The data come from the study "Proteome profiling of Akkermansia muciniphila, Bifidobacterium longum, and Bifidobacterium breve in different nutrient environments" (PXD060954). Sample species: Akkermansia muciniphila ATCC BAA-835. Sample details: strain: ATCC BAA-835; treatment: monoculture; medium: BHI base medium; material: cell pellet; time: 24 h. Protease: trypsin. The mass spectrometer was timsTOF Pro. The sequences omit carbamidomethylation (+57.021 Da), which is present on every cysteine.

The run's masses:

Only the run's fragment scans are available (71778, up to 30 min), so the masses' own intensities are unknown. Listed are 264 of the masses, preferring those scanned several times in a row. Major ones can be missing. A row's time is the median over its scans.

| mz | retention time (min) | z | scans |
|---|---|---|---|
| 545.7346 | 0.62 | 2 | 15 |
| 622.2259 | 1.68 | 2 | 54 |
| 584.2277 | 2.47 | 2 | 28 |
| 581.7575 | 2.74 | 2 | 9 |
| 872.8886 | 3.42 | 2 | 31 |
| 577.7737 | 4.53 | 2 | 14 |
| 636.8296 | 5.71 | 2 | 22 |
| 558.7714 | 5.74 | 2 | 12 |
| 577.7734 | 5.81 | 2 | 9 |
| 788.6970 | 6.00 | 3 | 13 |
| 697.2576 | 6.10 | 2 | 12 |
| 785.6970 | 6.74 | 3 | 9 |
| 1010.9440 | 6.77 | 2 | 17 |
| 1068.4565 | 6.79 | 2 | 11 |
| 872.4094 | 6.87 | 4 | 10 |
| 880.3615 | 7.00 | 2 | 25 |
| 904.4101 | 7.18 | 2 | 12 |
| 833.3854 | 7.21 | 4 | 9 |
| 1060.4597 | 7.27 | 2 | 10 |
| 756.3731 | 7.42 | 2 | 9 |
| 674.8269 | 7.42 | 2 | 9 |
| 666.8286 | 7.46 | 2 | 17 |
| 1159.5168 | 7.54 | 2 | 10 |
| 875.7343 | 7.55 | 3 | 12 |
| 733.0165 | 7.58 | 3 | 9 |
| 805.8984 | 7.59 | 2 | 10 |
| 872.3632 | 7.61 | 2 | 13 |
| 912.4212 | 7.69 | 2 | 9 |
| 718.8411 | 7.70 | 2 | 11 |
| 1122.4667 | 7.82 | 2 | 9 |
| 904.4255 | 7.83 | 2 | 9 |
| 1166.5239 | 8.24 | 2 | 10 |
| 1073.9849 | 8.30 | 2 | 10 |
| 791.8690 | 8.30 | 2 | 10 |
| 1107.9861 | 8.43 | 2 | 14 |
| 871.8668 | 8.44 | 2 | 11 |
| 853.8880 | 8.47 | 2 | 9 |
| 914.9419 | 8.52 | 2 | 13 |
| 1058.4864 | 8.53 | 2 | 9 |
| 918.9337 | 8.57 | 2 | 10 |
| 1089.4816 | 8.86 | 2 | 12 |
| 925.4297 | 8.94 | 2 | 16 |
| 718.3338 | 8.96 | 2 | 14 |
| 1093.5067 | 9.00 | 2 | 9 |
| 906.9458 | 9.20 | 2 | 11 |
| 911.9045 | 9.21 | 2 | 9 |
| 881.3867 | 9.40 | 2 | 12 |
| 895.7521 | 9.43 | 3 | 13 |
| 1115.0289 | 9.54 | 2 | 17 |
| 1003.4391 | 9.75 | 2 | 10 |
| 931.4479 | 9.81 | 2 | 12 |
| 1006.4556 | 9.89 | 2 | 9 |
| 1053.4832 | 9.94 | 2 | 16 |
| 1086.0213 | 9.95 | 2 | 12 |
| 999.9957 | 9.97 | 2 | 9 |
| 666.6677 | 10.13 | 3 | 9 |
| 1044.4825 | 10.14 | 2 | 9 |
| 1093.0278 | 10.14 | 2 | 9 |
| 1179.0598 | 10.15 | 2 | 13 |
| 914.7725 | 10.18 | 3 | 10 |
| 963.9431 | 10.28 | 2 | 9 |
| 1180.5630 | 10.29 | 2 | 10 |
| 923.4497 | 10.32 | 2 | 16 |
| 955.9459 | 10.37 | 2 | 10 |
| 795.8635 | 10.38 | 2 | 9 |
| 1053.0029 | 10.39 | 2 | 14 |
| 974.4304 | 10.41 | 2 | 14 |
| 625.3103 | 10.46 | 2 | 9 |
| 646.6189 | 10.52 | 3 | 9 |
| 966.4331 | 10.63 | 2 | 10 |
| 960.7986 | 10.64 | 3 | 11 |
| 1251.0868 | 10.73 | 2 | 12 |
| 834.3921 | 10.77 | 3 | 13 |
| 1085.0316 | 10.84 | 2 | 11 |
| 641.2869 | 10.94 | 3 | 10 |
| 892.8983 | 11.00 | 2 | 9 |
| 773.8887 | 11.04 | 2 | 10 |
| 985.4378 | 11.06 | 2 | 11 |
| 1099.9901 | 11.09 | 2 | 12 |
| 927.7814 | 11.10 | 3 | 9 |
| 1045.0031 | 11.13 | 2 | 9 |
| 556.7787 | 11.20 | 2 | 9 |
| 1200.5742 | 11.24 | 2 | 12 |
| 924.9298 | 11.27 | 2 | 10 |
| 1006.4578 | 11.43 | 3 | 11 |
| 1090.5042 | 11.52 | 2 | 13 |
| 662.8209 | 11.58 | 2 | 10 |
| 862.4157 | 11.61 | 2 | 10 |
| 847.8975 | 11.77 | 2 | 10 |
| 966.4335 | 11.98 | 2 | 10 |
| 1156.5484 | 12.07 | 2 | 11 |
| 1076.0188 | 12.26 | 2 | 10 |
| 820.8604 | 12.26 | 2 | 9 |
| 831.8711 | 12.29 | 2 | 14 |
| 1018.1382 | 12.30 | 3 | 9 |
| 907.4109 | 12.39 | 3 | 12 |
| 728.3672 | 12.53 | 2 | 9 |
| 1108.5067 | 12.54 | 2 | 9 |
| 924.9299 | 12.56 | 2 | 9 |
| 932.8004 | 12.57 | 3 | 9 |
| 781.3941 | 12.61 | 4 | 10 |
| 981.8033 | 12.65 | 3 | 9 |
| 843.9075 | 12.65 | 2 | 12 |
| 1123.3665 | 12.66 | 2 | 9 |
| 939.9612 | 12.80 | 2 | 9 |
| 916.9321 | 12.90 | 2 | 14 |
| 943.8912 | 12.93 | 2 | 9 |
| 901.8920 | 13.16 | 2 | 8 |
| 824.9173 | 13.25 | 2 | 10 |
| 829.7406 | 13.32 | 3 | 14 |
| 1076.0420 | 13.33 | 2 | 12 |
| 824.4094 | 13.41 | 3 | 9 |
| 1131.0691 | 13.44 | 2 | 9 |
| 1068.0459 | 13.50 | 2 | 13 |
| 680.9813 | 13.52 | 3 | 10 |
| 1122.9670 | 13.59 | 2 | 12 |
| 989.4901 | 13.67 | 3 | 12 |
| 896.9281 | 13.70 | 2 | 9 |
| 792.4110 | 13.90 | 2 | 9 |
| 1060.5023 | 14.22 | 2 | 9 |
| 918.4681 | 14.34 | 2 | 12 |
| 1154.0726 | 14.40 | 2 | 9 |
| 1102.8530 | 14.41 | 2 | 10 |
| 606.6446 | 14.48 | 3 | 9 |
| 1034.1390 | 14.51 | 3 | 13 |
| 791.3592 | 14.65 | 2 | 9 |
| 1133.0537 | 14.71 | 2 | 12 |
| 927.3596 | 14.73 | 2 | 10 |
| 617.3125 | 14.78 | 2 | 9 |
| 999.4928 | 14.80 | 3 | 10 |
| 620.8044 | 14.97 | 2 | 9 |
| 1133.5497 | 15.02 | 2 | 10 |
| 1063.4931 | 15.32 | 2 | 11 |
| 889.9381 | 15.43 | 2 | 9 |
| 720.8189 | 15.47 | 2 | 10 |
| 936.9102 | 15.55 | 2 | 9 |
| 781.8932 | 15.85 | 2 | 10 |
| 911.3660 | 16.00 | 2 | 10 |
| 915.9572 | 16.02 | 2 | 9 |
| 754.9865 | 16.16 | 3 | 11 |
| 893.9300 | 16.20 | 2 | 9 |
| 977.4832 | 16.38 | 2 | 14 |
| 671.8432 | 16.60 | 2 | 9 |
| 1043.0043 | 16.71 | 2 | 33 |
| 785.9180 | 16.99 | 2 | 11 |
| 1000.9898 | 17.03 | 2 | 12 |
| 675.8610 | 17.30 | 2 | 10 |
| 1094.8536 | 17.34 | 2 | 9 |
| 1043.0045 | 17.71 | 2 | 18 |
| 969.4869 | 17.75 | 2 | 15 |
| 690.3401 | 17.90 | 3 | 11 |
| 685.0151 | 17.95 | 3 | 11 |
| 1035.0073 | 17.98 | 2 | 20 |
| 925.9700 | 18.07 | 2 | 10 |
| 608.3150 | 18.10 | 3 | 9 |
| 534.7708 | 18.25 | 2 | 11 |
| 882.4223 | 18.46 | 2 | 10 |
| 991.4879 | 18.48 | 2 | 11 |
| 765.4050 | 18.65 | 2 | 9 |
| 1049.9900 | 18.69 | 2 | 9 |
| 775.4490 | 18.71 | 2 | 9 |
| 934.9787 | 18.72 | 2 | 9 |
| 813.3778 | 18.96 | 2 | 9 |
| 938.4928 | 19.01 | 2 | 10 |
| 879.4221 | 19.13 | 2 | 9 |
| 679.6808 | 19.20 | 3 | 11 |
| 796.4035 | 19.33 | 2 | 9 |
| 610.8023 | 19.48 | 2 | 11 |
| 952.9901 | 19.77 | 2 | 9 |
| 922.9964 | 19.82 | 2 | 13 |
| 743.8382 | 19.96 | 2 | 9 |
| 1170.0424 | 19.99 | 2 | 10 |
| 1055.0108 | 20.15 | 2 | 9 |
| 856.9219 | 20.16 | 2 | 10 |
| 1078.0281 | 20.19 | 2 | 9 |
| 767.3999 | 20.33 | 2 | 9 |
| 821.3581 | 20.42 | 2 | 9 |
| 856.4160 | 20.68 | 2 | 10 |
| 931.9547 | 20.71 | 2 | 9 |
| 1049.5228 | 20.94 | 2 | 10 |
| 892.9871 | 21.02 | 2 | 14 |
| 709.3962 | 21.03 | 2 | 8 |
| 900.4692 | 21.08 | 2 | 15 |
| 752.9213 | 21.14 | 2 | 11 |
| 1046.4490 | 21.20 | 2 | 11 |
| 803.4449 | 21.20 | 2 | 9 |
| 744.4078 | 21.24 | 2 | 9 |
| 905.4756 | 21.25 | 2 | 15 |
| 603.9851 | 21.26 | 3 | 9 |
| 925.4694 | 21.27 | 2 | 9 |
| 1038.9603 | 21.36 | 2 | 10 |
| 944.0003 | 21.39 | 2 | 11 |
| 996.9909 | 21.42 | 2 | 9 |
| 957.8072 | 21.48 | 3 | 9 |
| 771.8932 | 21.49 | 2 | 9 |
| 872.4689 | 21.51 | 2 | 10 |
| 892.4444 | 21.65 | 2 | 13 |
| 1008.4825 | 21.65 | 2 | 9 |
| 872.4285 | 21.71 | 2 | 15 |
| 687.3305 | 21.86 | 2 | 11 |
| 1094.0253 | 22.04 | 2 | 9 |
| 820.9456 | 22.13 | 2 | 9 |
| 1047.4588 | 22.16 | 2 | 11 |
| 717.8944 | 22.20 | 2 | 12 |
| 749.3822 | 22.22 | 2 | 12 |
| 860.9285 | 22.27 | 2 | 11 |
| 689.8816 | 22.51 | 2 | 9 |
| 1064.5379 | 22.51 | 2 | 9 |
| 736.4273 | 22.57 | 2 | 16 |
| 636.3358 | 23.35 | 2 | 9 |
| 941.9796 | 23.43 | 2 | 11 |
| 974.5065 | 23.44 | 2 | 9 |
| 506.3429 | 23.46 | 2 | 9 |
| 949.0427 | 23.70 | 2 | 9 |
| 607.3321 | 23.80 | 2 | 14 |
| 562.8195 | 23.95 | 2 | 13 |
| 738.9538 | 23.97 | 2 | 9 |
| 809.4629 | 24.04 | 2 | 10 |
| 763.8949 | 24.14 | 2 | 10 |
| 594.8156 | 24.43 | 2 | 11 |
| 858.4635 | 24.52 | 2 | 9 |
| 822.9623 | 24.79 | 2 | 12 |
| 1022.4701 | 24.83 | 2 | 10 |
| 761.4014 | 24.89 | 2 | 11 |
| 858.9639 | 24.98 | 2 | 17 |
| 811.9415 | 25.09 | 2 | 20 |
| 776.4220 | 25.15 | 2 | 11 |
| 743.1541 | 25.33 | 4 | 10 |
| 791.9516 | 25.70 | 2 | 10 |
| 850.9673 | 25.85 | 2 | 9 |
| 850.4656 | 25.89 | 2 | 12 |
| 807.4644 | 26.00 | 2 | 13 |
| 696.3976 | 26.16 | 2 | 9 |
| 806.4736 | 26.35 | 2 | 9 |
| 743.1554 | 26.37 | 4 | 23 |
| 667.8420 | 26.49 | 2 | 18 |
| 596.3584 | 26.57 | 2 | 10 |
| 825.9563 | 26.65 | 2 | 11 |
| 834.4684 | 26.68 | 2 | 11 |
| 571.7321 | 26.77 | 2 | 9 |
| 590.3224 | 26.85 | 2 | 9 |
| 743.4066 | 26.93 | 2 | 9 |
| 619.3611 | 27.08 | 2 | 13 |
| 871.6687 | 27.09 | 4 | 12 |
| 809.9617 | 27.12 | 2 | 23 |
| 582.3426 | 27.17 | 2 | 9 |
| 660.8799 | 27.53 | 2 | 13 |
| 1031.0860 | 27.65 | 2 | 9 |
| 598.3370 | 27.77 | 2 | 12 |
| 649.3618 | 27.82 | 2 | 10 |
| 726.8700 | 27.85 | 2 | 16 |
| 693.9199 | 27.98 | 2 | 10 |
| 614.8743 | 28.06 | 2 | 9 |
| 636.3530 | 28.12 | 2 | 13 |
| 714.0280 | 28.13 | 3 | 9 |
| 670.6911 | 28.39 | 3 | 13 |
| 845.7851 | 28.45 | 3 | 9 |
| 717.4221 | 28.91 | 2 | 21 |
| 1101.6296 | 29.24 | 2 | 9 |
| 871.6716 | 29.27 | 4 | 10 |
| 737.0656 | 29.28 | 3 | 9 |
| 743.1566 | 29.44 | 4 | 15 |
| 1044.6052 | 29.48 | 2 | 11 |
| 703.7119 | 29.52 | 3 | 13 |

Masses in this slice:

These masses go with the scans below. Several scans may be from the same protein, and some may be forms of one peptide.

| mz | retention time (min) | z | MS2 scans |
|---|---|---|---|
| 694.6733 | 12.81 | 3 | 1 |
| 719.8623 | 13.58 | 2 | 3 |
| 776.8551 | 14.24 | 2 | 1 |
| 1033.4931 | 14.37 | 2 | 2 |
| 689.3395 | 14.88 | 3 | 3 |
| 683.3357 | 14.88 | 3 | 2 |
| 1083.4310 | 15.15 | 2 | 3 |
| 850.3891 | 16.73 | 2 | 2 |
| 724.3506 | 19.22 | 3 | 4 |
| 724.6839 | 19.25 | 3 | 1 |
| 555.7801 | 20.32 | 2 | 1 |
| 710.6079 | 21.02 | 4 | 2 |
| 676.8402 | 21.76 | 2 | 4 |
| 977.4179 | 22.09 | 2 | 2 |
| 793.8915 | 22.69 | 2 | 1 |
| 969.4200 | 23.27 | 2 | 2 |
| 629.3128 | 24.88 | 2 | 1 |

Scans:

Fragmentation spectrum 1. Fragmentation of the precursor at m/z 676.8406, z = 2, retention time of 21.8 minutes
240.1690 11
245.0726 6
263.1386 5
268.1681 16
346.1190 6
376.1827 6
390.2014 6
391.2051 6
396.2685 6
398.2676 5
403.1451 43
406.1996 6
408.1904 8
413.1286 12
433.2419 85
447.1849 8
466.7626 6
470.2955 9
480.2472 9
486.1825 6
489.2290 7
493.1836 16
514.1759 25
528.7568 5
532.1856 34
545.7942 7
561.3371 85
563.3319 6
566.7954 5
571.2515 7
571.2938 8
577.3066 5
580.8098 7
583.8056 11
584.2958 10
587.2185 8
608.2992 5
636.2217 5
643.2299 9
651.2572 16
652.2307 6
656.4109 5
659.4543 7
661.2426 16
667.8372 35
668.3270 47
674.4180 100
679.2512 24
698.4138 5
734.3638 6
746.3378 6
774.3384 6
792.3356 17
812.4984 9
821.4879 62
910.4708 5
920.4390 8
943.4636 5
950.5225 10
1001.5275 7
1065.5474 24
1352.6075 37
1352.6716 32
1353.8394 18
Proposed peptides: {"GETDEFLKPGIF": "firm, 99%"}
Protein: 2,3-bisphosphoglycerate-independent phosphoglycerate mutase (gpmI, B2UMU5)
Fragment ions: [(433.2419, "y4"), (561.3371, "y5"), (674.4180, "y6"), (821.4879, "y7"), (950.5225, "y8"), (1065.5474, "y9"), (583.8056, "y10++"), (403.1451, "b4"), (532.1856, "b5"), (679.2512, "b6"), (792.3356, "b7"), (920.4390, "b8"), (466.7626, "y8-H2O++"), (514.1759, "b5-H2O"), (661.2426, "b6-H2O"), (528.7568, "b10-H2O++"), (651.2572, "a6"), (667.8372, "p-H2O++"), (668.3270, "p-NH3++"), (1352.6716, "p"), (390.2014, "internal EFL")]

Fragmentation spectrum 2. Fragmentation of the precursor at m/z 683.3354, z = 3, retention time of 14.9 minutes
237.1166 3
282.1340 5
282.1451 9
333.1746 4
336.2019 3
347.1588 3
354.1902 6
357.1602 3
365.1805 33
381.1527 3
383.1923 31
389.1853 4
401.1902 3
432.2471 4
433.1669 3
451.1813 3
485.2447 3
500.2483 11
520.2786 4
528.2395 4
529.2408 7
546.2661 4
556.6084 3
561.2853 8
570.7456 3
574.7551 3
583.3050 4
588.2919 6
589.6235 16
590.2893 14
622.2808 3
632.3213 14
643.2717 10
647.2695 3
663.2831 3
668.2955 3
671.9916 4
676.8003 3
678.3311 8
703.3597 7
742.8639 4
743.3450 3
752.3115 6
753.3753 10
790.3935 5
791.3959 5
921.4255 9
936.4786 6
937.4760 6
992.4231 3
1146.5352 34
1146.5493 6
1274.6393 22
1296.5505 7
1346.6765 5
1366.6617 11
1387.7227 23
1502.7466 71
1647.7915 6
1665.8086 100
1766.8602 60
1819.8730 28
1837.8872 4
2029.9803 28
Proposed peptides: {"[Glu->pyro-Glu]-EVATYDLKPQMSAAEVADK": "fair, 70%"}
Protein: 2,3-bisphosphoglycerate-independent phosphoglycerate mutase (gpmI, B2UMU5), if the peptide is right
Fragment ions: [(333.1746, "y3"), (432.2471, "y4"), (561.2853, "y5"), (632.3213, "y6"), (703.3597, "y7"), (790.3935, "y8"), (921.4255, "y9"), (1146.5493, "y11"), (1274.6393, "y12"), (1387.7227, "y13"), (1502.7466, "y14"), (1665.8086, "y15"), (1766.8602, "y16"), (589.6235, "y16+++"), (1837.8872, "y17"), (282.1451, "b3"), (383.1923, "b4"), (742.8639, "y14-H2O++"), (1647.7915, "y15-H2O"), (1819.8730, "y17-H2O"), (365.1805, "b4-H2O"), (528.2395, "b5-H2O"), (643.2717, "b6-H2O"), (357.1602, "internal PQM"), (451.1813, "internal ATYD"), (520.2786, "internal YDLK")]

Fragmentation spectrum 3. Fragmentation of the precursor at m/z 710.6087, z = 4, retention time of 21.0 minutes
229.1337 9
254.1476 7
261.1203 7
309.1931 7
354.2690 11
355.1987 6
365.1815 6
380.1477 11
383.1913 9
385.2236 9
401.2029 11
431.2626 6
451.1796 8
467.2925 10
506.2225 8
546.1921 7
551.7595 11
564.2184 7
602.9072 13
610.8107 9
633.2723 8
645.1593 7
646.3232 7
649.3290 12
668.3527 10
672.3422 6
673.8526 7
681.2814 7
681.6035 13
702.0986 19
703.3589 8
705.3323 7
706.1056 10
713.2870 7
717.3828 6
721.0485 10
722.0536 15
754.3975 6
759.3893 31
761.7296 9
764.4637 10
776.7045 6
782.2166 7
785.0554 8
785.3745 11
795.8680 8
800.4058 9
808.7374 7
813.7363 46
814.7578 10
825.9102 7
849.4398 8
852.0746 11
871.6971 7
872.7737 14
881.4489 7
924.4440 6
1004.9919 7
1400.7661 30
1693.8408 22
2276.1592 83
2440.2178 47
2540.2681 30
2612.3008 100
Proposed peptides: {"EVATYDLKPQMSAAEVADKFVDAVNK": "tentative, 60%"}
Protein: 2,3-bisphosphoglycerate-independent phosphoglycerate mutase (gpmI, B2UMU5), if the peptide is right
Fragment ions: [(431.2626, "y4"), (721.0485, "y20+++"), (2276.1592, "y21"), (759.3893, "y21+++"), (2540.2681, "y23"), (401.2029, "b4"), (383.1913, "b4-H2O"), (706.1056, "p-H2O++++"), (380.1477, "internal TYD"), (451.1796, "internal ATYD")]

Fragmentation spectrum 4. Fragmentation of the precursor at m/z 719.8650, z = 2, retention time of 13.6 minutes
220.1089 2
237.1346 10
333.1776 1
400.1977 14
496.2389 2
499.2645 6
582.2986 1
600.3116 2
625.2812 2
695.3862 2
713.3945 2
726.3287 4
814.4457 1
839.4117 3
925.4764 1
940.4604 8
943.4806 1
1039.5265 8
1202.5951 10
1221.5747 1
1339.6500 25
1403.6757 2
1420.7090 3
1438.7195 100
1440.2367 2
Proposed peptides: {"VHYVTLTEYDAK": "firm, 99%"}
Protein: 2,3-bisphosphoglycerate-independent phosphoglycerate mutase (gpmI, B2UMU5)
Fragment ions: [(333.1776, "y3"), (496.2389, "y4"), (625.2812, "y5"), (726.3287, "y6"), (839.4117, "y7"), (940.4604, "y8"), (1039.5265, "y9"), (1202.5951, "y10"), (1339.6500, "y11"), (237.1346, "b2"), (400.1977, "b3"), (499.2645, "b4"), (600.3116, "b5"), (713.3945, "b6"), (814.4457, "b7"), (943.4806, "b8"), (1221.5747, "b10"), (582.2986, "b5-H2O"), (695.3862, "b6-H2O"), (925.4764, "b8-H2O"), (1438.7195, "p")]

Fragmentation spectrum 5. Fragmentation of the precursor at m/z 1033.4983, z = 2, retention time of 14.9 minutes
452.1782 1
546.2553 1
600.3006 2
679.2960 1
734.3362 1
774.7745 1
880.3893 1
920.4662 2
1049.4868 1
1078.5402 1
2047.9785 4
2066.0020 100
Proposed peptides: {"EVATYDLKPQMSAAEVADK": "tentative, 60%"}
Protein: 2,3-bisphosphoglycerate-independent phosphoglycerate mutase (gpmI, B2UMU5), if the peptide is right
Fragment ions: [(1049.4868, "y10"), (679.2960, "b6"), (920.4662, "b8"), (546.2553, "b5-H2O"), (2066.0020, "p")]

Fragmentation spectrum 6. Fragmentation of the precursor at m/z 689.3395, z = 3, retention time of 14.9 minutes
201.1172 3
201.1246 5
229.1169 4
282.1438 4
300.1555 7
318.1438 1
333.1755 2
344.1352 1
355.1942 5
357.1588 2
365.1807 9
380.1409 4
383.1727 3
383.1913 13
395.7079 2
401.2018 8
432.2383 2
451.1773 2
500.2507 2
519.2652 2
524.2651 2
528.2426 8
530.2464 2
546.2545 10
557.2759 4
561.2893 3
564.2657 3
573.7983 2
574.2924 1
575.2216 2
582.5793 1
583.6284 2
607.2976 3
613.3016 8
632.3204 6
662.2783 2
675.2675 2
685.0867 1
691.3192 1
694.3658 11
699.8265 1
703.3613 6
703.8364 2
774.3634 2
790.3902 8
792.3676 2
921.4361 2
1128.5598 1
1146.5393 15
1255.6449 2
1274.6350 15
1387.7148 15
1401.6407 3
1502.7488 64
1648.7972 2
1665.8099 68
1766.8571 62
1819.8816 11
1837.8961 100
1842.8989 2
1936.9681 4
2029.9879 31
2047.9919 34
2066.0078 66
Proposed peptides: {"EVATYDLKPQMSAAEVADK": "firm, 99%"}
Protein: 2,3-bisphosphoglycerate-independent phosphoglycerate mutase (gpmI, B2UMU5)
Fragment ions: [(333.1755, "y3"), (432.2383, "y4"), (561.2893, "y5"), (632.3204, "y6"), (703.3613, "y7"), (790.3902, "y8"), (921.4361, "y9"), (1146.5393, "y11"), (1274.6350, "y12"), (1387.7148, "y13"), (694.3658, "y13++"), (1502.7488, "y14"), (1665.8099, "y15"), (1766.8571, "y16"), (1837.8961, "y17"), (613.3016, "y17+++"), (1936.9681, "y18"), (229.1169, "b2"), (300.1555, "b3"), (401.2018, "b4"), (564.2657, "b5"), (792.3676, "b7"), (1648.7972, "y15-NH3"), (1819.8816, "y17-H2O"), (282.1438, "b3-H2O"), (383.1913, "b4-H2O"), (546.2545, "b5-H2O"), (774.3634, "b7-H2O"), (1128.5598, "b10-NH3"), (201.1246, "a2"), (2066.0078, "p"), (357.1588, "internal PQM"), (380.1409, "internal TYD"), (451.1773, "internal ATYD")]

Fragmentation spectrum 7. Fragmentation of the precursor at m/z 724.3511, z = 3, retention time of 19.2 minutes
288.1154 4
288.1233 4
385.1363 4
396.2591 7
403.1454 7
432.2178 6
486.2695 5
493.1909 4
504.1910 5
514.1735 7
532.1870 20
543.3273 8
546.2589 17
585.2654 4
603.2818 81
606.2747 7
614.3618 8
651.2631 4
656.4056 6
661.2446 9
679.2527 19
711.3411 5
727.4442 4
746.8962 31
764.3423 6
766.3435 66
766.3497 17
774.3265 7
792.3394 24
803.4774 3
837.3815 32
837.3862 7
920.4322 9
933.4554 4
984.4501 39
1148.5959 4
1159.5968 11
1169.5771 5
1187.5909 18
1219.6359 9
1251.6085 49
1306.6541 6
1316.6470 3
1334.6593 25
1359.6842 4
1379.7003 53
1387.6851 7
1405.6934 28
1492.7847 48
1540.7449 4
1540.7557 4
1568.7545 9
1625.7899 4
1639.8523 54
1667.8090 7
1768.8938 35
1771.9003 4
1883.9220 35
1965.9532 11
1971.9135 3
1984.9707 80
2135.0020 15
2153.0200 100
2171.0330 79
Against scan 1, this peptide measures about 818.36 Da heavier. Shared peaks include scan 1's b4, b5, b6, b7 and b8. Shifted by that mass: that scan's y4 to 1251.6085 (y11 here), y5 to 1379.7003 (y12 here), y6 to 1492.7847 (y13 here), y7 to 1639.8523 (y14 here), y8 to 1768.8938 (y15 here).
Proposed peptides: {"GETDEFLKPGIFAYGNEQR": "firm, 99%"}
Protein: 2,3-bisphosphoglycerate-independent phosphoglycerate mutase (gpmI, B2UMU5)
Fragment ions: [(432.2178, "y3"), (546.2589, "y4"), (603.2818, "y5"), (766.3497, "y6"), (837.3862, "y7"), (984.4501, "y8"), (1251.6085, "y11"), (1379.7003, "y12"), (1492.7847, "y13"), (746.8962, "y13++"), (1639.8523, "y14"), (1768.8938, "y15"), (1883.9220, "y16"), (1984.9707, "y17"), (288.1154, "b3"), (403.1454, "b4"), (532.1870, "b5"), (679.2527, "b6"), (792.3394, "b7"), (920.4322, "b8"), (1187.5909, "b11"), (1334.6593, "b12"), (1405.6934, "b13"), (1568.7545, "b14"), (1625.7899, "b15"), (933.4554, "y16-H2O++"), (385.1363, "b4-H2O"), (514.1735, "b5-H2O"), (661.2446, "b6-H2O"), (774.3265, "b7-H2O"), (1169.5771, "b11-H2O"), (1316.6470, "b12-H2O"), (1387.6851, "b13-H2O"), (504.1910, "a5"), (651.2631, "a6"), (764.3423, "a7"), (1159.5968, "a11"), (1540.7557, "a14"), (2171.0330, "p"), (396.2591, "internal LKPG"), (486.2695, "internal PGIFA"), (493.1909, "internal TDEF")]

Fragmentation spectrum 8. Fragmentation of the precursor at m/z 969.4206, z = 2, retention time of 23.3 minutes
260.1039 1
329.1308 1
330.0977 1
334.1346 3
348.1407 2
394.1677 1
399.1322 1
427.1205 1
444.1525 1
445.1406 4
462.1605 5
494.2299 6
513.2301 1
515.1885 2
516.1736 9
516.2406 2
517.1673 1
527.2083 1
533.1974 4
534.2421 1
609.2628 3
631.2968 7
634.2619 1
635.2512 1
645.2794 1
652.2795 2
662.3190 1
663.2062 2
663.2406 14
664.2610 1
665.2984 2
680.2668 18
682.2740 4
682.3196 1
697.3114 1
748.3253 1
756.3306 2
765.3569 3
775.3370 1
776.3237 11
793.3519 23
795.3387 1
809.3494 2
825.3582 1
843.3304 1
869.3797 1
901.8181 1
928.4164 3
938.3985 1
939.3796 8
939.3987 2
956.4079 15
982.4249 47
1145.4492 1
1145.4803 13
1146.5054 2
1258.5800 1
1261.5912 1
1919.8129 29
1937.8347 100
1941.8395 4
Proposed peptides: {"QMSDAFLYPEFDGFDR": "firm, 99%"}
Protein: 2,3-bisphosphoglycerate-independent phosphoglycerate mutase (gpmI, B2UMU5)
Fragment ions: [(494.2299, "y4"), (609.2628, "y5"), (756.3306, "y6"), (982.4249, "y8"), (1145.4803, "y9"), (1258.5800, "y10"), (260.1039, "b2"), (462.1605, "b4"), (533.1974, "b5"), (680.2668, "b6"), (793.3519, "b7"), (956.4079, "b8"), (329.1308, "b3-H2O"), (444.1525, "b4-H2O"), (445.1406, "b4-NH3"), (515.1885, "b5-H2O"), (516.1736, "b5-NH3"), (663.2406, "b6-NH3"), (775.3370, "b7-H2O"), (776.3237, "b7-NH3"), (938.3985, "b8-H2O"), (939.3987, "b8-NH3"), (765.3569, "a7"), (928.4164, "a8"), (1937.8347, "p"), (334.1346, "internal DAF")]

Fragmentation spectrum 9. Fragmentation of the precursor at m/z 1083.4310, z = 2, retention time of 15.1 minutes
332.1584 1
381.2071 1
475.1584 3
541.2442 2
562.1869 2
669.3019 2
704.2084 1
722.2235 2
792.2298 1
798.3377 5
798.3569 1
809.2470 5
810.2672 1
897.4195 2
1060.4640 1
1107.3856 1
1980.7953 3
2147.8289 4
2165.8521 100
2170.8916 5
Proposed peptides: {"GEQCSCSPAEYVEQCYAK": "firm, 99%"}
Protein: 2,3-bisphosphoglycerate-independent phosphoglycerate mutase (gpmI, B2UMU5)
Fragment ions: [(381.2071, "y3"), (541.2442, "y4"), (669.3019, "y5"), (798.3377, "y6"), (897.4195, "y7"), (1060.4640, "y8"), (475.1584, "b4"), (562.1869, "b5"), (722.2235, "b6"), (809.2470, "b7"), (704.2084, "b6-H2O"), (792.2298, "b7-NH3"), (2165.8521, "p")]

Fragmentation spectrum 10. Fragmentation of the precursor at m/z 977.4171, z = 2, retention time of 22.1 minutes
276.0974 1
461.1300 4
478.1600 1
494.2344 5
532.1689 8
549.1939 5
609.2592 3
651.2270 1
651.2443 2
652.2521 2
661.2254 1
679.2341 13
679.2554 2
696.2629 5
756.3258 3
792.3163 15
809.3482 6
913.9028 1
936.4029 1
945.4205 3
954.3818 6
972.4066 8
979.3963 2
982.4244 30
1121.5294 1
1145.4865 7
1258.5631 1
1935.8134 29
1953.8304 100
Compared with scan 8, this peptide measures about 15.99 Da heavier. Recurring here: scan 8's y4, y5, y6, y8, y9 and y10. Shifted by that mass: that scan's b2 to 276.0974, b4 to 478.1600, b5 to 549.1939, b6 to 696.2629, b7 to 809.3482.
Proposed peptides: {"QM[Oxidation]SDAFLYPEFDGFDR": "firm, 99%"}
Protein: 2,3-bisphosphoglycerate-independent phosphoglycerate mutase (gpmI, B2UMU5)
Fragment ions: [(494.2344, "y4"), (609.2592, "y5"), (756.3258, "y6"), (982.4244, "y8"), (1145.4865, "y9"), (1258.5631, "y10"), (276.0974, "b2"), (478.1600, "b4"), (549.1939, "b5"), (696.2629, "b6"), (809.3482, "b7"), (972.4066, "b8"), (461.1300, "b4-NH3"), (532.1689, "b5-NH3"), (679.2341, "b6-NH3"), (792.3163, "b7-NH3"), (945.4205, "p-CH4SO++"), (1953.8304, "p")]

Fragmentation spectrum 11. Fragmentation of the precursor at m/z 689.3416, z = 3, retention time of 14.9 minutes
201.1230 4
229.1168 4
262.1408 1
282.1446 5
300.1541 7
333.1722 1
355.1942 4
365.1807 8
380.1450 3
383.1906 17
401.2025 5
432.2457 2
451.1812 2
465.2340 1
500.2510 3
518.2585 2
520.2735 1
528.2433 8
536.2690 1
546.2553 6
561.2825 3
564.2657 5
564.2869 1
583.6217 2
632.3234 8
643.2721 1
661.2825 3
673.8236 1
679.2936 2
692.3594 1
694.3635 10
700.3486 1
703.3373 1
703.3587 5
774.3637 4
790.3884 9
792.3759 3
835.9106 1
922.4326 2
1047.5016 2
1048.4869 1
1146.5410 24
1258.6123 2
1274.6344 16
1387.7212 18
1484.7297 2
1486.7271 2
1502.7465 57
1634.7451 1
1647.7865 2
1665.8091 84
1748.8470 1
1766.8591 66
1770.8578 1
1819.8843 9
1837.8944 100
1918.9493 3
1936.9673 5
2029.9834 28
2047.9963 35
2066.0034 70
Same precursor as scan 6 and at about the same time. Shared peaks include scan 6's y12, y13, y13++, y14, y15, y16, y17 and y18.
Proposed peptides: {"EVATYDLKPQMSAAEVADK": "firm, 99%"}
Protein: 2,3-bisphosphoglycerate-independent phosphoglycerate mutase (gpmI, B2UMU5)
Fragment ions: [(262.1408, "y2"), (333.1722, "y3"), (432.2457, "y4"), (561.2825, "y5"), (632.3234, "y6"), (703.3587, "y7"), (790.3884, "y8"), (1146.5410, "y11"), (1274.6344, "y12"), (1387.7212, "y13"), (694.3635, "y13++"), (1502.7465, "y14"), (1665.8091, "y15"), (1766.8591, "y16"), (1837.8944, "y17"), (1936.9673, "y18"), (229.1168, "b2"), (300.1541, "b3"), (401.2025, "b4"), (564.2657, "b5"), (679.2936, "b6"), (792.3759, "b7"), (1484.7297, "y14-H2O"), (1647.7865, "y15-H2O"), (1748.8470, "y16-H2O"), (1819.8843, "y17-H2O"), (1918.9493, "y18-H2O"), (282.1446, "b3-H2O"), (383.1906, "b4-H2O"), (546.2553, "b5-H2O"), (661.2825, "b6-H2O"), (774.3637, "b7-H2O"), (564.2869, "b10-H2O++"), (1258.6123, "b11-H2O"), (673.8236, "b12-NH3++"), (201.1230, "a2"), (536.2690, "a5"), (2066.0034, "p"), (380.1450, "internal TYD"), (451.1812, "internal ATYD"), (520.2735, "internal YDLK")]

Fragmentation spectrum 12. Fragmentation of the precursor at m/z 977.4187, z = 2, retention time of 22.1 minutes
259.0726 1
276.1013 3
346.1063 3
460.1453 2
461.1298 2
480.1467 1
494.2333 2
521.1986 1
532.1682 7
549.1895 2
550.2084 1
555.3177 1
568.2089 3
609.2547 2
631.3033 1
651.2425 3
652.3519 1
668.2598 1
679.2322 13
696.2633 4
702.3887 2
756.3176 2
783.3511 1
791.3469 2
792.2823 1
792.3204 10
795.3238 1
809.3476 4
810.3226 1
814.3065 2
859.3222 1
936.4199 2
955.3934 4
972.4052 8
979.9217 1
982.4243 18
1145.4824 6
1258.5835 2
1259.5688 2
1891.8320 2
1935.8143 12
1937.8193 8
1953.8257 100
Same precursor as scan 10 and at about the same time. Shared peaks include scan 10's b7, b8, y4, y5, y6, y8, y9 and y10.
Proposed peptides: {"QM[Oxidation]SDAFLYPEFDGFDR": "firm, 99%"}
Protein: 2,3-bisphosphoglycerate-independent phosphoglycerate mutase (gpmI, B2UMU5)
Fragment ions: [(494.2333, "y4"), (609.2547, "y5"), (756.3176, "y6"), (982.4243, "y8"), (1145.4824, "y9"), (1258.5835, "y10"), (276.1013, "b2"), (549.1895, "b5"), (696.2633, "b6"), (809.3476, "b7"), (972.4052, "b8"), (259.0726, "b2-NH3"), (346.1063, "b3-NH3"), (460.1453, "b4-H2O"), (461.1298, "b4-NH3"), (532.1682, "b5-NH3"), (679.2322, "b6-NH3"), (791.3469, "b7-H2O"), (792.3204, "b7-NH3"), (955.3934, "b8-NH3"), (521.1986, "a5"), (1953.8257, "p")]

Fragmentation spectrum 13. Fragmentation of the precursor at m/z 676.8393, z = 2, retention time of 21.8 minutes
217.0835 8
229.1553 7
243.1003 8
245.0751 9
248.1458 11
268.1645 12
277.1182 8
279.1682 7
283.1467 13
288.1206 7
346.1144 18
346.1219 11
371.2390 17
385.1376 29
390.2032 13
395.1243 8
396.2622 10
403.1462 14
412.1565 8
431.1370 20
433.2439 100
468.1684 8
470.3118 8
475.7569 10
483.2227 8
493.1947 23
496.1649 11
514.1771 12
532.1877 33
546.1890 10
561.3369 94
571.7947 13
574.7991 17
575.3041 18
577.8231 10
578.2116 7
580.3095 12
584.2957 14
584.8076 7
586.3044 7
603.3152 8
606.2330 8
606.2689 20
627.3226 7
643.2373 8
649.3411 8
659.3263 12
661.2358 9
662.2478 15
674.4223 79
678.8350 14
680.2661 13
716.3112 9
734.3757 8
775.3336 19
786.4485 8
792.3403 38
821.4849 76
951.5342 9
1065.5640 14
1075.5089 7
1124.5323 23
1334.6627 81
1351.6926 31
The same precursor as scan 1 and at about the same time. Shared peaks include scan 1's b4, b5, b7, y4, y5, y6, y7 and y9.
Proposed peptides: {"GETDEFLKPGIF": "firm, 99%"}
Protein: 2,3-bisphosphoglycerate-independent phosphoglycerate mutase (gpmI, B2UMU5)
Fragment ions: [(279.1682, "y2"), (433.2439, "y4"), (561.3369, "y5"), (674.4223, "y6"), (821.4849, "y7"), (1065.5640, "y9"), (288.1206, "b3"), (403.1462, "b4"), (532.1877, "b5"), (792.3403, "b7"), (574.7991, "y10-H2O++"), (575.3041, "y10-NH3++"), (385.1376, "b4-H2O"), (514.1771, "b5-H2O"), (661.2358, "b6-H2O"), (217.0835, "internal TD"), (245.0751, "internal DE"), (268.1645, "internal PGI"), (277.1182, "internal EF"), (346.1219, "internal ETD"), (390.2032, "internal EFL"), (396.2622, "internal LKPG"), (493.1947, "internal TDEF")]

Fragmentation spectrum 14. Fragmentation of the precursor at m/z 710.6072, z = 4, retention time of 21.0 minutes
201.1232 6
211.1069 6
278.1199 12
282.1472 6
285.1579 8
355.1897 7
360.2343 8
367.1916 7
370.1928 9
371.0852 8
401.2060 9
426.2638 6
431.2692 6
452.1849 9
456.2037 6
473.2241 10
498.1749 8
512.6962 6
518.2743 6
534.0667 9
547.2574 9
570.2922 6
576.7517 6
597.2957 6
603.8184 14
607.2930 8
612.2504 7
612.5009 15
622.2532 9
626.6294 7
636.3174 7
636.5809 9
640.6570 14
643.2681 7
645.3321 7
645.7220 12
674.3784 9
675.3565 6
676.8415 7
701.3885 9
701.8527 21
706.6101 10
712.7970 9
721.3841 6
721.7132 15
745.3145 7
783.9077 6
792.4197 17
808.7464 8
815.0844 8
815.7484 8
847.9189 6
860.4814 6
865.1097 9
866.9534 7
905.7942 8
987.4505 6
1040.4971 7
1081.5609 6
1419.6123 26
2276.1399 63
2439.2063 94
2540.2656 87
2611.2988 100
Relative to scan 11, the neutral mass is about 773.40 Da heavier. Shared peaks include scan 11's b4. Shifted by that mass: scan 11's y14 to 2276.1399 (y21 here), y15 to 2439.2063 (y22 here), y16 to 2540.2656 (y23 here), y17 to 2611.2988 (y24 here).
Proposed peptides: {"EVATYDLKPQMSAAEVADKFVDAVNK": "good, 90%"}
Protein: 2,3-bisphosphoglycerate-independent phosphoglycerate mutase (gpmI, B2UMU5)
Fragment ions: [(792.4197, "y7"), (518.2743, "y9++"), (847.9189, "y16++"), (640.6570, "y18+++"), (2276.1399, "y21"), (2439.2063, "y22"), (2540.2656, "y23"), (2611.2988, "y24"), (401.2060, "b4"), (211.1069, "b2-H2O"), (282.1472, "b3-H2O"), (201.1232, "a2")]

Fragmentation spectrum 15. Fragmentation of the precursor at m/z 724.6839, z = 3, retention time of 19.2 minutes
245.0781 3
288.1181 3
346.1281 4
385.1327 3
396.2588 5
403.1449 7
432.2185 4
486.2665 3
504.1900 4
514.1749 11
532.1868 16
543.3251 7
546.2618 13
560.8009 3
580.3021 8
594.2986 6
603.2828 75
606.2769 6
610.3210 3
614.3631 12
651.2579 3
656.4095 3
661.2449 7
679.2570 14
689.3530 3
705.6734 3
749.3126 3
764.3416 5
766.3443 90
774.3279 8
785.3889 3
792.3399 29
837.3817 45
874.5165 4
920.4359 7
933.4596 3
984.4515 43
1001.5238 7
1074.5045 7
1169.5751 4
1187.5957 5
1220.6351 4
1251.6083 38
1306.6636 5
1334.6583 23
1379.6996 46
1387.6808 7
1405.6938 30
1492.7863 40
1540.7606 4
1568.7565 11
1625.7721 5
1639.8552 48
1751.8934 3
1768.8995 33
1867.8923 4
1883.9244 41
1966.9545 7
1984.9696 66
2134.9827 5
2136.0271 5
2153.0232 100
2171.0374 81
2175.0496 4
Proposed peptides: {"GETDEFLKPGIFAYGNEQR selected as M+1": "good, 90%"}
Protein: 2,3-bisphosphoglycerate-independent phosphoglycerate mutase (gpmI, B2UMU5)
Fragment ions: [(432.2185, "y3"), (546.2618, "y4"), (603.2828, "y5"), (766.3443, "y6"), (837.3817, "y7"), (984.4515, "y8"), (1251.6083, "y11"), (1379.6996, "y12"), (1492.7863, "y13"), (1639.8552, "y14"), (1768.8995, "y15"), (1883.9244, "y16"), (1984.9696, "y17"), (288.1181, "b3"), (403.1449, "b4"), (532.1868, "b5"), (679.2570, "b6"), (792.3399, "b7"), (920.4359, "b8"), (1074.5045, "b10"), (1187.5957, "b11"), (594.2986, "b11++"), (1334.6583, "b12"), (1405.6938, "b13"), (1568.7565, "b14"), (1625.7721, "b15"), (749.3126, "y6-NH3"), (933.4596, "y16-H2O++"), (1966.9545, "y17-H2O"), (385.1327, "b4-H2O"), (514.1749, "b5-H2O"), (661.2449, "b6-H2O"), (774.3279, "b7-H2O"), (1169.5751, "b11-H2O"), (1387.6808, "b13-H2O"), (504.1900, "a5"), (651.2579, "a6"), (764.3416, "a7"), (1306.6636, "a12"), (1540.7606, "a14"), (2171.0374, "p"), (245.0781, "internal DE"), (396.2588, "internal LKPG"), (486.2665, "internal PGIFA")]

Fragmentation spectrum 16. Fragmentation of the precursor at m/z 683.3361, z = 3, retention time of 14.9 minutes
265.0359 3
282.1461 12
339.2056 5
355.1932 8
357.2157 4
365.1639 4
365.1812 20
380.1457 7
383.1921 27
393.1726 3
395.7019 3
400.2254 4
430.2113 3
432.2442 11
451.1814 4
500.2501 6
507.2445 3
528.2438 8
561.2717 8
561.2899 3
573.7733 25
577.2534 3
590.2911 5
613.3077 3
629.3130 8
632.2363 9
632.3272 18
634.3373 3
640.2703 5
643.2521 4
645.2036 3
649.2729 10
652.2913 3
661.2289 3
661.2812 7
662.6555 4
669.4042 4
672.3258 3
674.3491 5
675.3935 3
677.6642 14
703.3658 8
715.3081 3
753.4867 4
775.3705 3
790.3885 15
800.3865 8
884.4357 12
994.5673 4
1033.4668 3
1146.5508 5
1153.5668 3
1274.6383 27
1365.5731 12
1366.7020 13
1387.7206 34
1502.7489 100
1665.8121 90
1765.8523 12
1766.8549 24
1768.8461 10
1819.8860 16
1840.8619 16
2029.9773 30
Relative to scan 6, the neutral mass is about 18.01 Da lighter. The peaks in common include that scan's y8, y11, y12, y13, y14, y15, y16 and y17+++. Shifted by that mass: that scan's b3 to 282.1461, b4 to 383.1921.
Proposed peptides: {"[Glu->pyro-Glu]-EVATYDLKPQMSAAEVADK": "fair, 70%"}
Protein: 2,3-bisphosphoglycerate-independent phosphoglycerate mutase (gpmI, B2UMU5), if the peptide is right
Fragment ions: [(432.2442, "y4"), (561.2899, "y5"), (632.3272, "y6"), (703.3658, "y7"), (790.3885, "y8"), (395.7019, "y8++"), (1146.5508, "y11"), (573.7733, "y11++"), (1274.6383, "y12"), (1387.7206, "y13"), (1502.7489, "y14"), (1665.8121, "y15"), (1766.8549, "y16"), (613.3077, "y17+++"), (282.1461, "b3"), (383.1921, "b4"), (661.2812, "b6"), (629.3130, "y12-NH3++"), (1819.8860, "y17-H2O"), (365.1812, "b4-H2O"), (528.2438, "b5-H2O"), (884.4357, "b8-H2O"), (800.3865, "b15-NH3++"), (1768.8461, "b17-H2O"), (677.6642, "p-NH3+++"), (357.2157, "internal DLK"), (380.1457, "internal TYD"), (451.1814, "internal ATYD")]

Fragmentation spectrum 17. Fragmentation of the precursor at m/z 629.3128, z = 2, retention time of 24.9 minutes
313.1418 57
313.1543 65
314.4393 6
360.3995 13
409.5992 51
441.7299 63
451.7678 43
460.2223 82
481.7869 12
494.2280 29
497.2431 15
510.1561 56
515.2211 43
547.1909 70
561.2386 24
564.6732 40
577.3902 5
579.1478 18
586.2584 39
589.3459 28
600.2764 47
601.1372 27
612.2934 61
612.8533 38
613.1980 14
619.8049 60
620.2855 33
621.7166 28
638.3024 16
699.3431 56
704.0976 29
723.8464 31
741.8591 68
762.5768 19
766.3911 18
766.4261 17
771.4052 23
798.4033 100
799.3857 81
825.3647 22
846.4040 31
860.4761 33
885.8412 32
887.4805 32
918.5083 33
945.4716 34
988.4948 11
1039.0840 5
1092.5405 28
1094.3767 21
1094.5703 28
Proposed peptides: {"VRDNDVVFFF": "firm, 99%"}
Protein: 2,3-bisphosphoglycerate-independent phosphoglycerate mutase (gpmI, B2UMU5)
Fragment ions: [(313.1543, "y2"), (460.2223, "y3"), (600.2764, "b5"), (699.3431, "b6"), (798.4033, "b7"), (945.4716, "b8"), (1092.5405, "b9")]

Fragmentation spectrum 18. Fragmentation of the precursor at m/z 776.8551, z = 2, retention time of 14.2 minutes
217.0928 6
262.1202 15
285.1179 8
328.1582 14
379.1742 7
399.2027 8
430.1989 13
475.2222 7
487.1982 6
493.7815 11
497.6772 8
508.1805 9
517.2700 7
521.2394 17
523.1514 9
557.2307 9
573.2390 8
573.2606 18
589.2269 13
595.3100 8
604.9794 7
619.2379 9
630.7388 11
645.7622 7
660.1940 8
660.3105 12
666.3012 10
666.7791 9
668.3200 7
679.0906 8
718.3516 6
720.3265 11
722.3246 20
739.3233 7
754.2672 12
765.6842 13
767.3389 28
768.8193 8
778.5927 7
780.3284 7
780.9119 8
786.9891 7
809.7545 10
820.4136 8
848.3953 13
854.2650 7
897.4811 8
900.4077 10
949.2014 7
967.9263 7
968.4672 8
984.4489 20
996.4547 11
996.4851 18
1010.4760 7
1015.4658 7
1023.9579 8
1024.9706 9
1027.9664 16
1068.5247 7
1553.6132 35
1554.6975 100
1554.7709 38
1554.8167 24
Proposed peptides: {"FNGGVETQFPGEDR": "fair, 80%"}
Protein: 2,3-bisphosphoglycerate-independent phosphoglycerate mutase (gpmI, B2UMU5), if the peptide is right
Fragment ions: [(573.2606, "y5"), (720.3265, "y6"), (848.3953, "y7"), (262.1202, "b2"), (475.2222, "b5")]

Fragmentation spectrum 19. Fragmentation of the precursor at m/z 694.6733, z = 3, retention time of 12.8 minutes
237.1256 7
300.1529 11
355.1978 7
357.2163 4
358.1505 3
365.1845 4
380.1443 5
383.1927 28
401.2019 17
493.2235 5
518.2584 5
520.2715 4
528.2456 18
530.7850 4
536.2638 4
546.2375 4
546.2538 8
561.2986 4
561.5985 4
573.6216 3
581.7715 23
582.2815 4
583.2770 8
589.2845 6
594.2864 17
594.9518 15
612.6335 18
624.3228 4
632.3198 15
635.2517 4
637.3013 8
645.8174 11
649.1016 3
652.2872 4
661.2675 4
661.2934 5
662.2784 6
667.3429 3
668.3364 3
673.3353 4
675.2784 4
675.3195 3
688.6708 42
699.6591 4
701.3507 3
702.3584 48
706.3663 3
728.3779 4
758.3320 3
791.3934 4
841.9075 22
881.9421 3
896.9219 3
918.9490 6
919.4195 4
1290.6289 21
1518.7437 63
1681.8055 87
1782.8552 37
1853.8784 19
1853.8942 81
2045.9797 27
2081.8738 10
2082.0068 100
Relative to scan 11, the neutral mass is about 16.00 Da heavier. Recurring here: that scan's b3, b4 and y6. Moved by the same mass, divided by the ion's charge: that scan's y12 to 1290.6289, y13++ to 702.3584, y14 to 1518.7437, y15 to 1681.8055, y16 to 1782.8552.
Proposed peptides: {"EVATYDLKPQM[Oxidation]SAAEVADK": "firm, 99%"}
Protein: 2,3-bisphosphoglycerate-independent phosphoglycerate mutase (gpmI, B2UMU5)
Fragment ions: [(632.3198, "y6"), (581.7715, "y11++"), (1290.6289, "y12"), (645.8174, "y12++"), (702.3584, "y13++"), (1518.7437, "y14"), (1681.8055, "y15"), (1782.8552, "y16"), (594.9518, "y16+++"), (1853.8942, "y17"), (300.1529, "b3"), (401.2019, "b4"), (919.4195, "y9-H2O"), (637.3013, "y12-NH3++"), (918.9490, "y17-NH3++"), (383.1927, "b4-H2O"), (546.2538, "b5-H2O"), (673.3353, "p-CH4SO+++"), (688.6708, "p-H2O+++"), (2082.0068, "p"), (380.1443, "internal TYD"), (493.2235, "internal TYDL"), (520.2715, "internal YDLK")]

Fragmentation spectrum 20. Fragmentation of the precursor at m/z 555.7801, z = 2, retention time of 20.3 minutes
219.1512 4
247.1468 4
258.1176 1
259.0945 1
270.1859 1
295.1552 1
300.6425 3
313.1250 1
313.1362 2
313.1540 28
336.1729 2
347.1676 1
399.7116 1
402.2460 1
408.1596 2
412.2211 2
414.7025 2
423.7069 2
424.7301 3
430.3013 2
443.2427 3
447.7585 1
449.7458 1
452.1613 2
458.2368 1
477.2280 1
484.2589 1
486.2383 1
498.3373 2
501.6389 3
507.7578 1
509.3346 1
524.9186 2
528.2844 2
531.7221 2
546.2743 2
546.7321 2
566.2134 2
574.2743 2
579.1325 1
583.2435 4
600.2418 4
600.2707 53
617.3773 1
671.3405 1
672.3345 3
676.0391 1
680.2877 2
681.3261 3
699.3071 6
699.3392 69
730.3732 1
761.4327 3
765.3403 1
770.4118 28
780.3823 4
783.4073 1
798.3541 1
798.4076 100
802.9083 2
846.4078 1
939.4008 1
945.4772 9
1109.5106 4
Relative to scan 17, this peptide measures about 147.07 Da lighter. The peaks in common include scan 17's b5, b6, b7, b8 and y2.
Proposed peptides: {"VRDNDVVFF": "good, 95%"}
Protein: 2,3-bisphosphoglycerate-independent phosphoglycerate mutase (gpmI, B2UMU5)
Fragment ions: [(313.1540, "y2"), (412.2211, "y3"), (600.2707, "b5"), (300.6425, "b5++"), (699.3392, "b6"), (798.4076, "b7"), (399.7116, "b7++"), (945.4772, "b8"), (583.2435, "b5-NH3"), (681.3261, "b6-H2O"), (671.3405, "a6"), (770.4118, "a7")]

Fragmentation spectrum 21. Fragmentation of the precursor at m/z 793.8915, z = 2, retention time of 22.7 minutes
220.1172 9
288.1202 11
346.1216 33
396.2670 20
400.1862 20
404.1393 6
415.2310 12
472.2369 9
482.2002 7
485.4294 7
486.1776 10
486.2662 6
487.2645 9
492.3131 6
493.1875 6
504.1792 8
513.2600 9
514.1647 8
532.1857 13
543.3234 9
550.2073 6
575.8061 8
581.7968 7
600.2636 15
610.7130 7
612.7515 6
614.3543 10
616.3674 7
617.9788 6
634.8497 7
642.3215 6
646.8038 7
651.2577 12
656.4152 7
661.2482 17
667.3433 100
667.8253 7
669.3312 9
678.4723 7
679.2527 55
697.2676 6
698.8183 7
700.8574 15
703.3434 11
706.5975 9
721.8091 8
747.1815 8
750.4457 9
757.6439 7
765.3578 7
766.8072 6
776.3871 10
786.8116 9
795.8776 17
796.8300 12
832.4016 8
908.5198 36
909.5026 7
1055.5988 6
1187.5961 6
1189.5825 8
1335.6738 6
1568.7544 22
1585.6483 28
Relative to scan 1, this peptide measures about 234.10 Da heavier. Recurring here: that scan's b5 and b6. Moved by the same mass, divided by the ion's charge: scan 1's y4 to 667.3433 (y6 here), y6 to 908.5198 (y8 here), y7 to 1055.5988 (y9 here), y10++ to 700.8574 (y12++ here).
Proposed peptides: {"GETDEFLKPGIFAY": "firm, 99%"}
Protein: 2,3-bisphosphoglycerate-independent phosphoglycerate mutase (gpmI, B2UMU5)
Fragment ions: [(400.1862, "y3"), (667.3433, "y6"), (908.5198, "y8"), (1055.5988, "y9"), (700.8574, "y12++"), (288.1202, "b3"), (532.1857, "b5"), (679.2527, "b6"), (1187.5961, "b11"), (667.8253, "b12++"), (703.3434, "b13++"), (661.2482, "b6-H2O"), (651.2577, "a6"), (346.1216, "internal ETD"), (415.2310, "internal PGIF"), (486.2662, "internal PGIFA")]

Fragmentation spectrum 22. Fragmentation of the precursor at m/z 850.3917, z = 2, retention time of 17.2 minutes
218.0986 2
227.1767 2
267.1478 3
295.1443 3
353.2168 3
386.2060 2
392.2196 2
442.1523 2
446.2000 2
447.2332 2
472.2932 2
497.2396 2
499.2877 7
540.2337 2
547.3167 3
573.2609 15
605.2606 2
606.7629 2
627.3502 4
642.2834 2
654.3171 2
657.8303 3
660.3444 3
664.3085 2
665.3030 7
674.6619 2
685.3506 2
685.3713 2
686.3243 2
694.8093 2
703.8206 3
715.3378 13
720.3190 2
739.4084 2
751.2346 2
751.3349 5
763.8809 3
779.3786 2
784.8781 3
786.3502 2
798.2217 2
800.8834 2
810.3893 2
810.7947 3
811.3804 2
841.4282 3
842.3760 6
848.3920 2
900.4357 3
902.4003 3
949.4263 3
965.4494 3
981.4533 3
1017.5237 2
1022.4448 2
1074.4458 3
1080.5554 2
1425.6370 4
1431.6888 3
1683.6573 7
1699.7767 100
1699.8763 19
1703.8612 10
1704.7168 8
Proposed peptides: {"FFNGGVETQFPGEDR": "tentative, 55%"}
Protein: 2,3-bisphosphoglycerate-independent phosphoglycerate mutase (gpmI, B2UMU5), if the peptide is right
Fragment ions: [(573.2609, "y5"), (720.3190, "y6"), (848.3920, "y7"), (949.4263, "y8"), (295.1443, "b2"), (751.3349, "b7"), (694.8093, "y13-NH3++"), (605.2606, "b6-NH3"), (267.1478, "a2")]

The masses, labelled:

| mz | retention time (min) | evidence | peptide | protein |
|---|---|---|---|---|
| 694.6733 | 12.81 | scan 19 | EVATYDLKPQM[Oxidation]SAAEVADK | gpmI |
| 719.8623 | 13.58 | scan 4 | VHYVTLTEYDAK | gpmI |
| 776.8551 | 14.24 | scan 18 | FNGGVETQFPGEDR (uncertain) | gpmI, if the peptide is right |
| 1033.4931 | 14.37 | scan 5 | EVATYDLKPQMSAAEVADK (uncertain) | gpmI, if the peptide is right |
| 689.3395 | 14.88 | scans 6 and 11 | EVATYDLKPQMSAAEVADK | gpmI |
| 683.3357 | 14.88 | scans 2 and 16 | [Glu->pyro-Glu]-EVATYDLKPQMSAAEVADK (uncertain) | gpmI, if the peptide is right |
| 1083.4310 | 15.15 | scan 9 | GEQCSCSPAEYVEQCYAK | gpmI |
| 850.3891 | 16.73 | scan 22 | FFNGGVETQFPGEDR (uncertain) | gpmI, if the peptide is right |
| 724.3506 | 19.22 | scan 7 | GETDEFLKPGIFAYGNEQR | gpmI |
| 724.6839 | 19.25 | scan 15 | GETDEFLKPGIFAYGNEQR selected as M+1 | gpmI |
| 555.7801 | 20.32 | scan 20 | VRDNDVVFF | gpmI |
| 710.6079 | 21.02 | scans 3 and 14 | EVATYDLKPQMSAAEVADKFVDAVNK | gpmI |
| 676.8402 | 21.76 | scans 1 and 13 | GETDEFLKPGIF | gpmI |
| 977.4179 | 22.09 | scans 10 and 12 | QM[Oxidation]SDAFLYPEFDGFDR | gpmI |
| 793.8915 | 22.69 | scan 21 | GETDEFLKPGIFAY | gpmI |
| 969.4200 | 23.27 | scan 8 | QMSDAFLYPEFDGFDR | gpmI |
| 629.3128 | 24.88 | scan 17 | VRDNDVVFFF | gpmI |

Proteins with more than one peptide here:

- Scans 1, 4, 6, 7, 8, 9, 10, 11, 12, 13, 14, 15, 17, 19, 20 and 21: 10 peptides of 2,3-bisphosphoglycerate-independent phosphoglycerate mutase (gpmI, B2UMU5). These scans cover residues 214-260, 269-284, 290-301 and 365-390 of its 514 residues. Scans 2, 3, 5, 16, 18 and 22 may belong here too.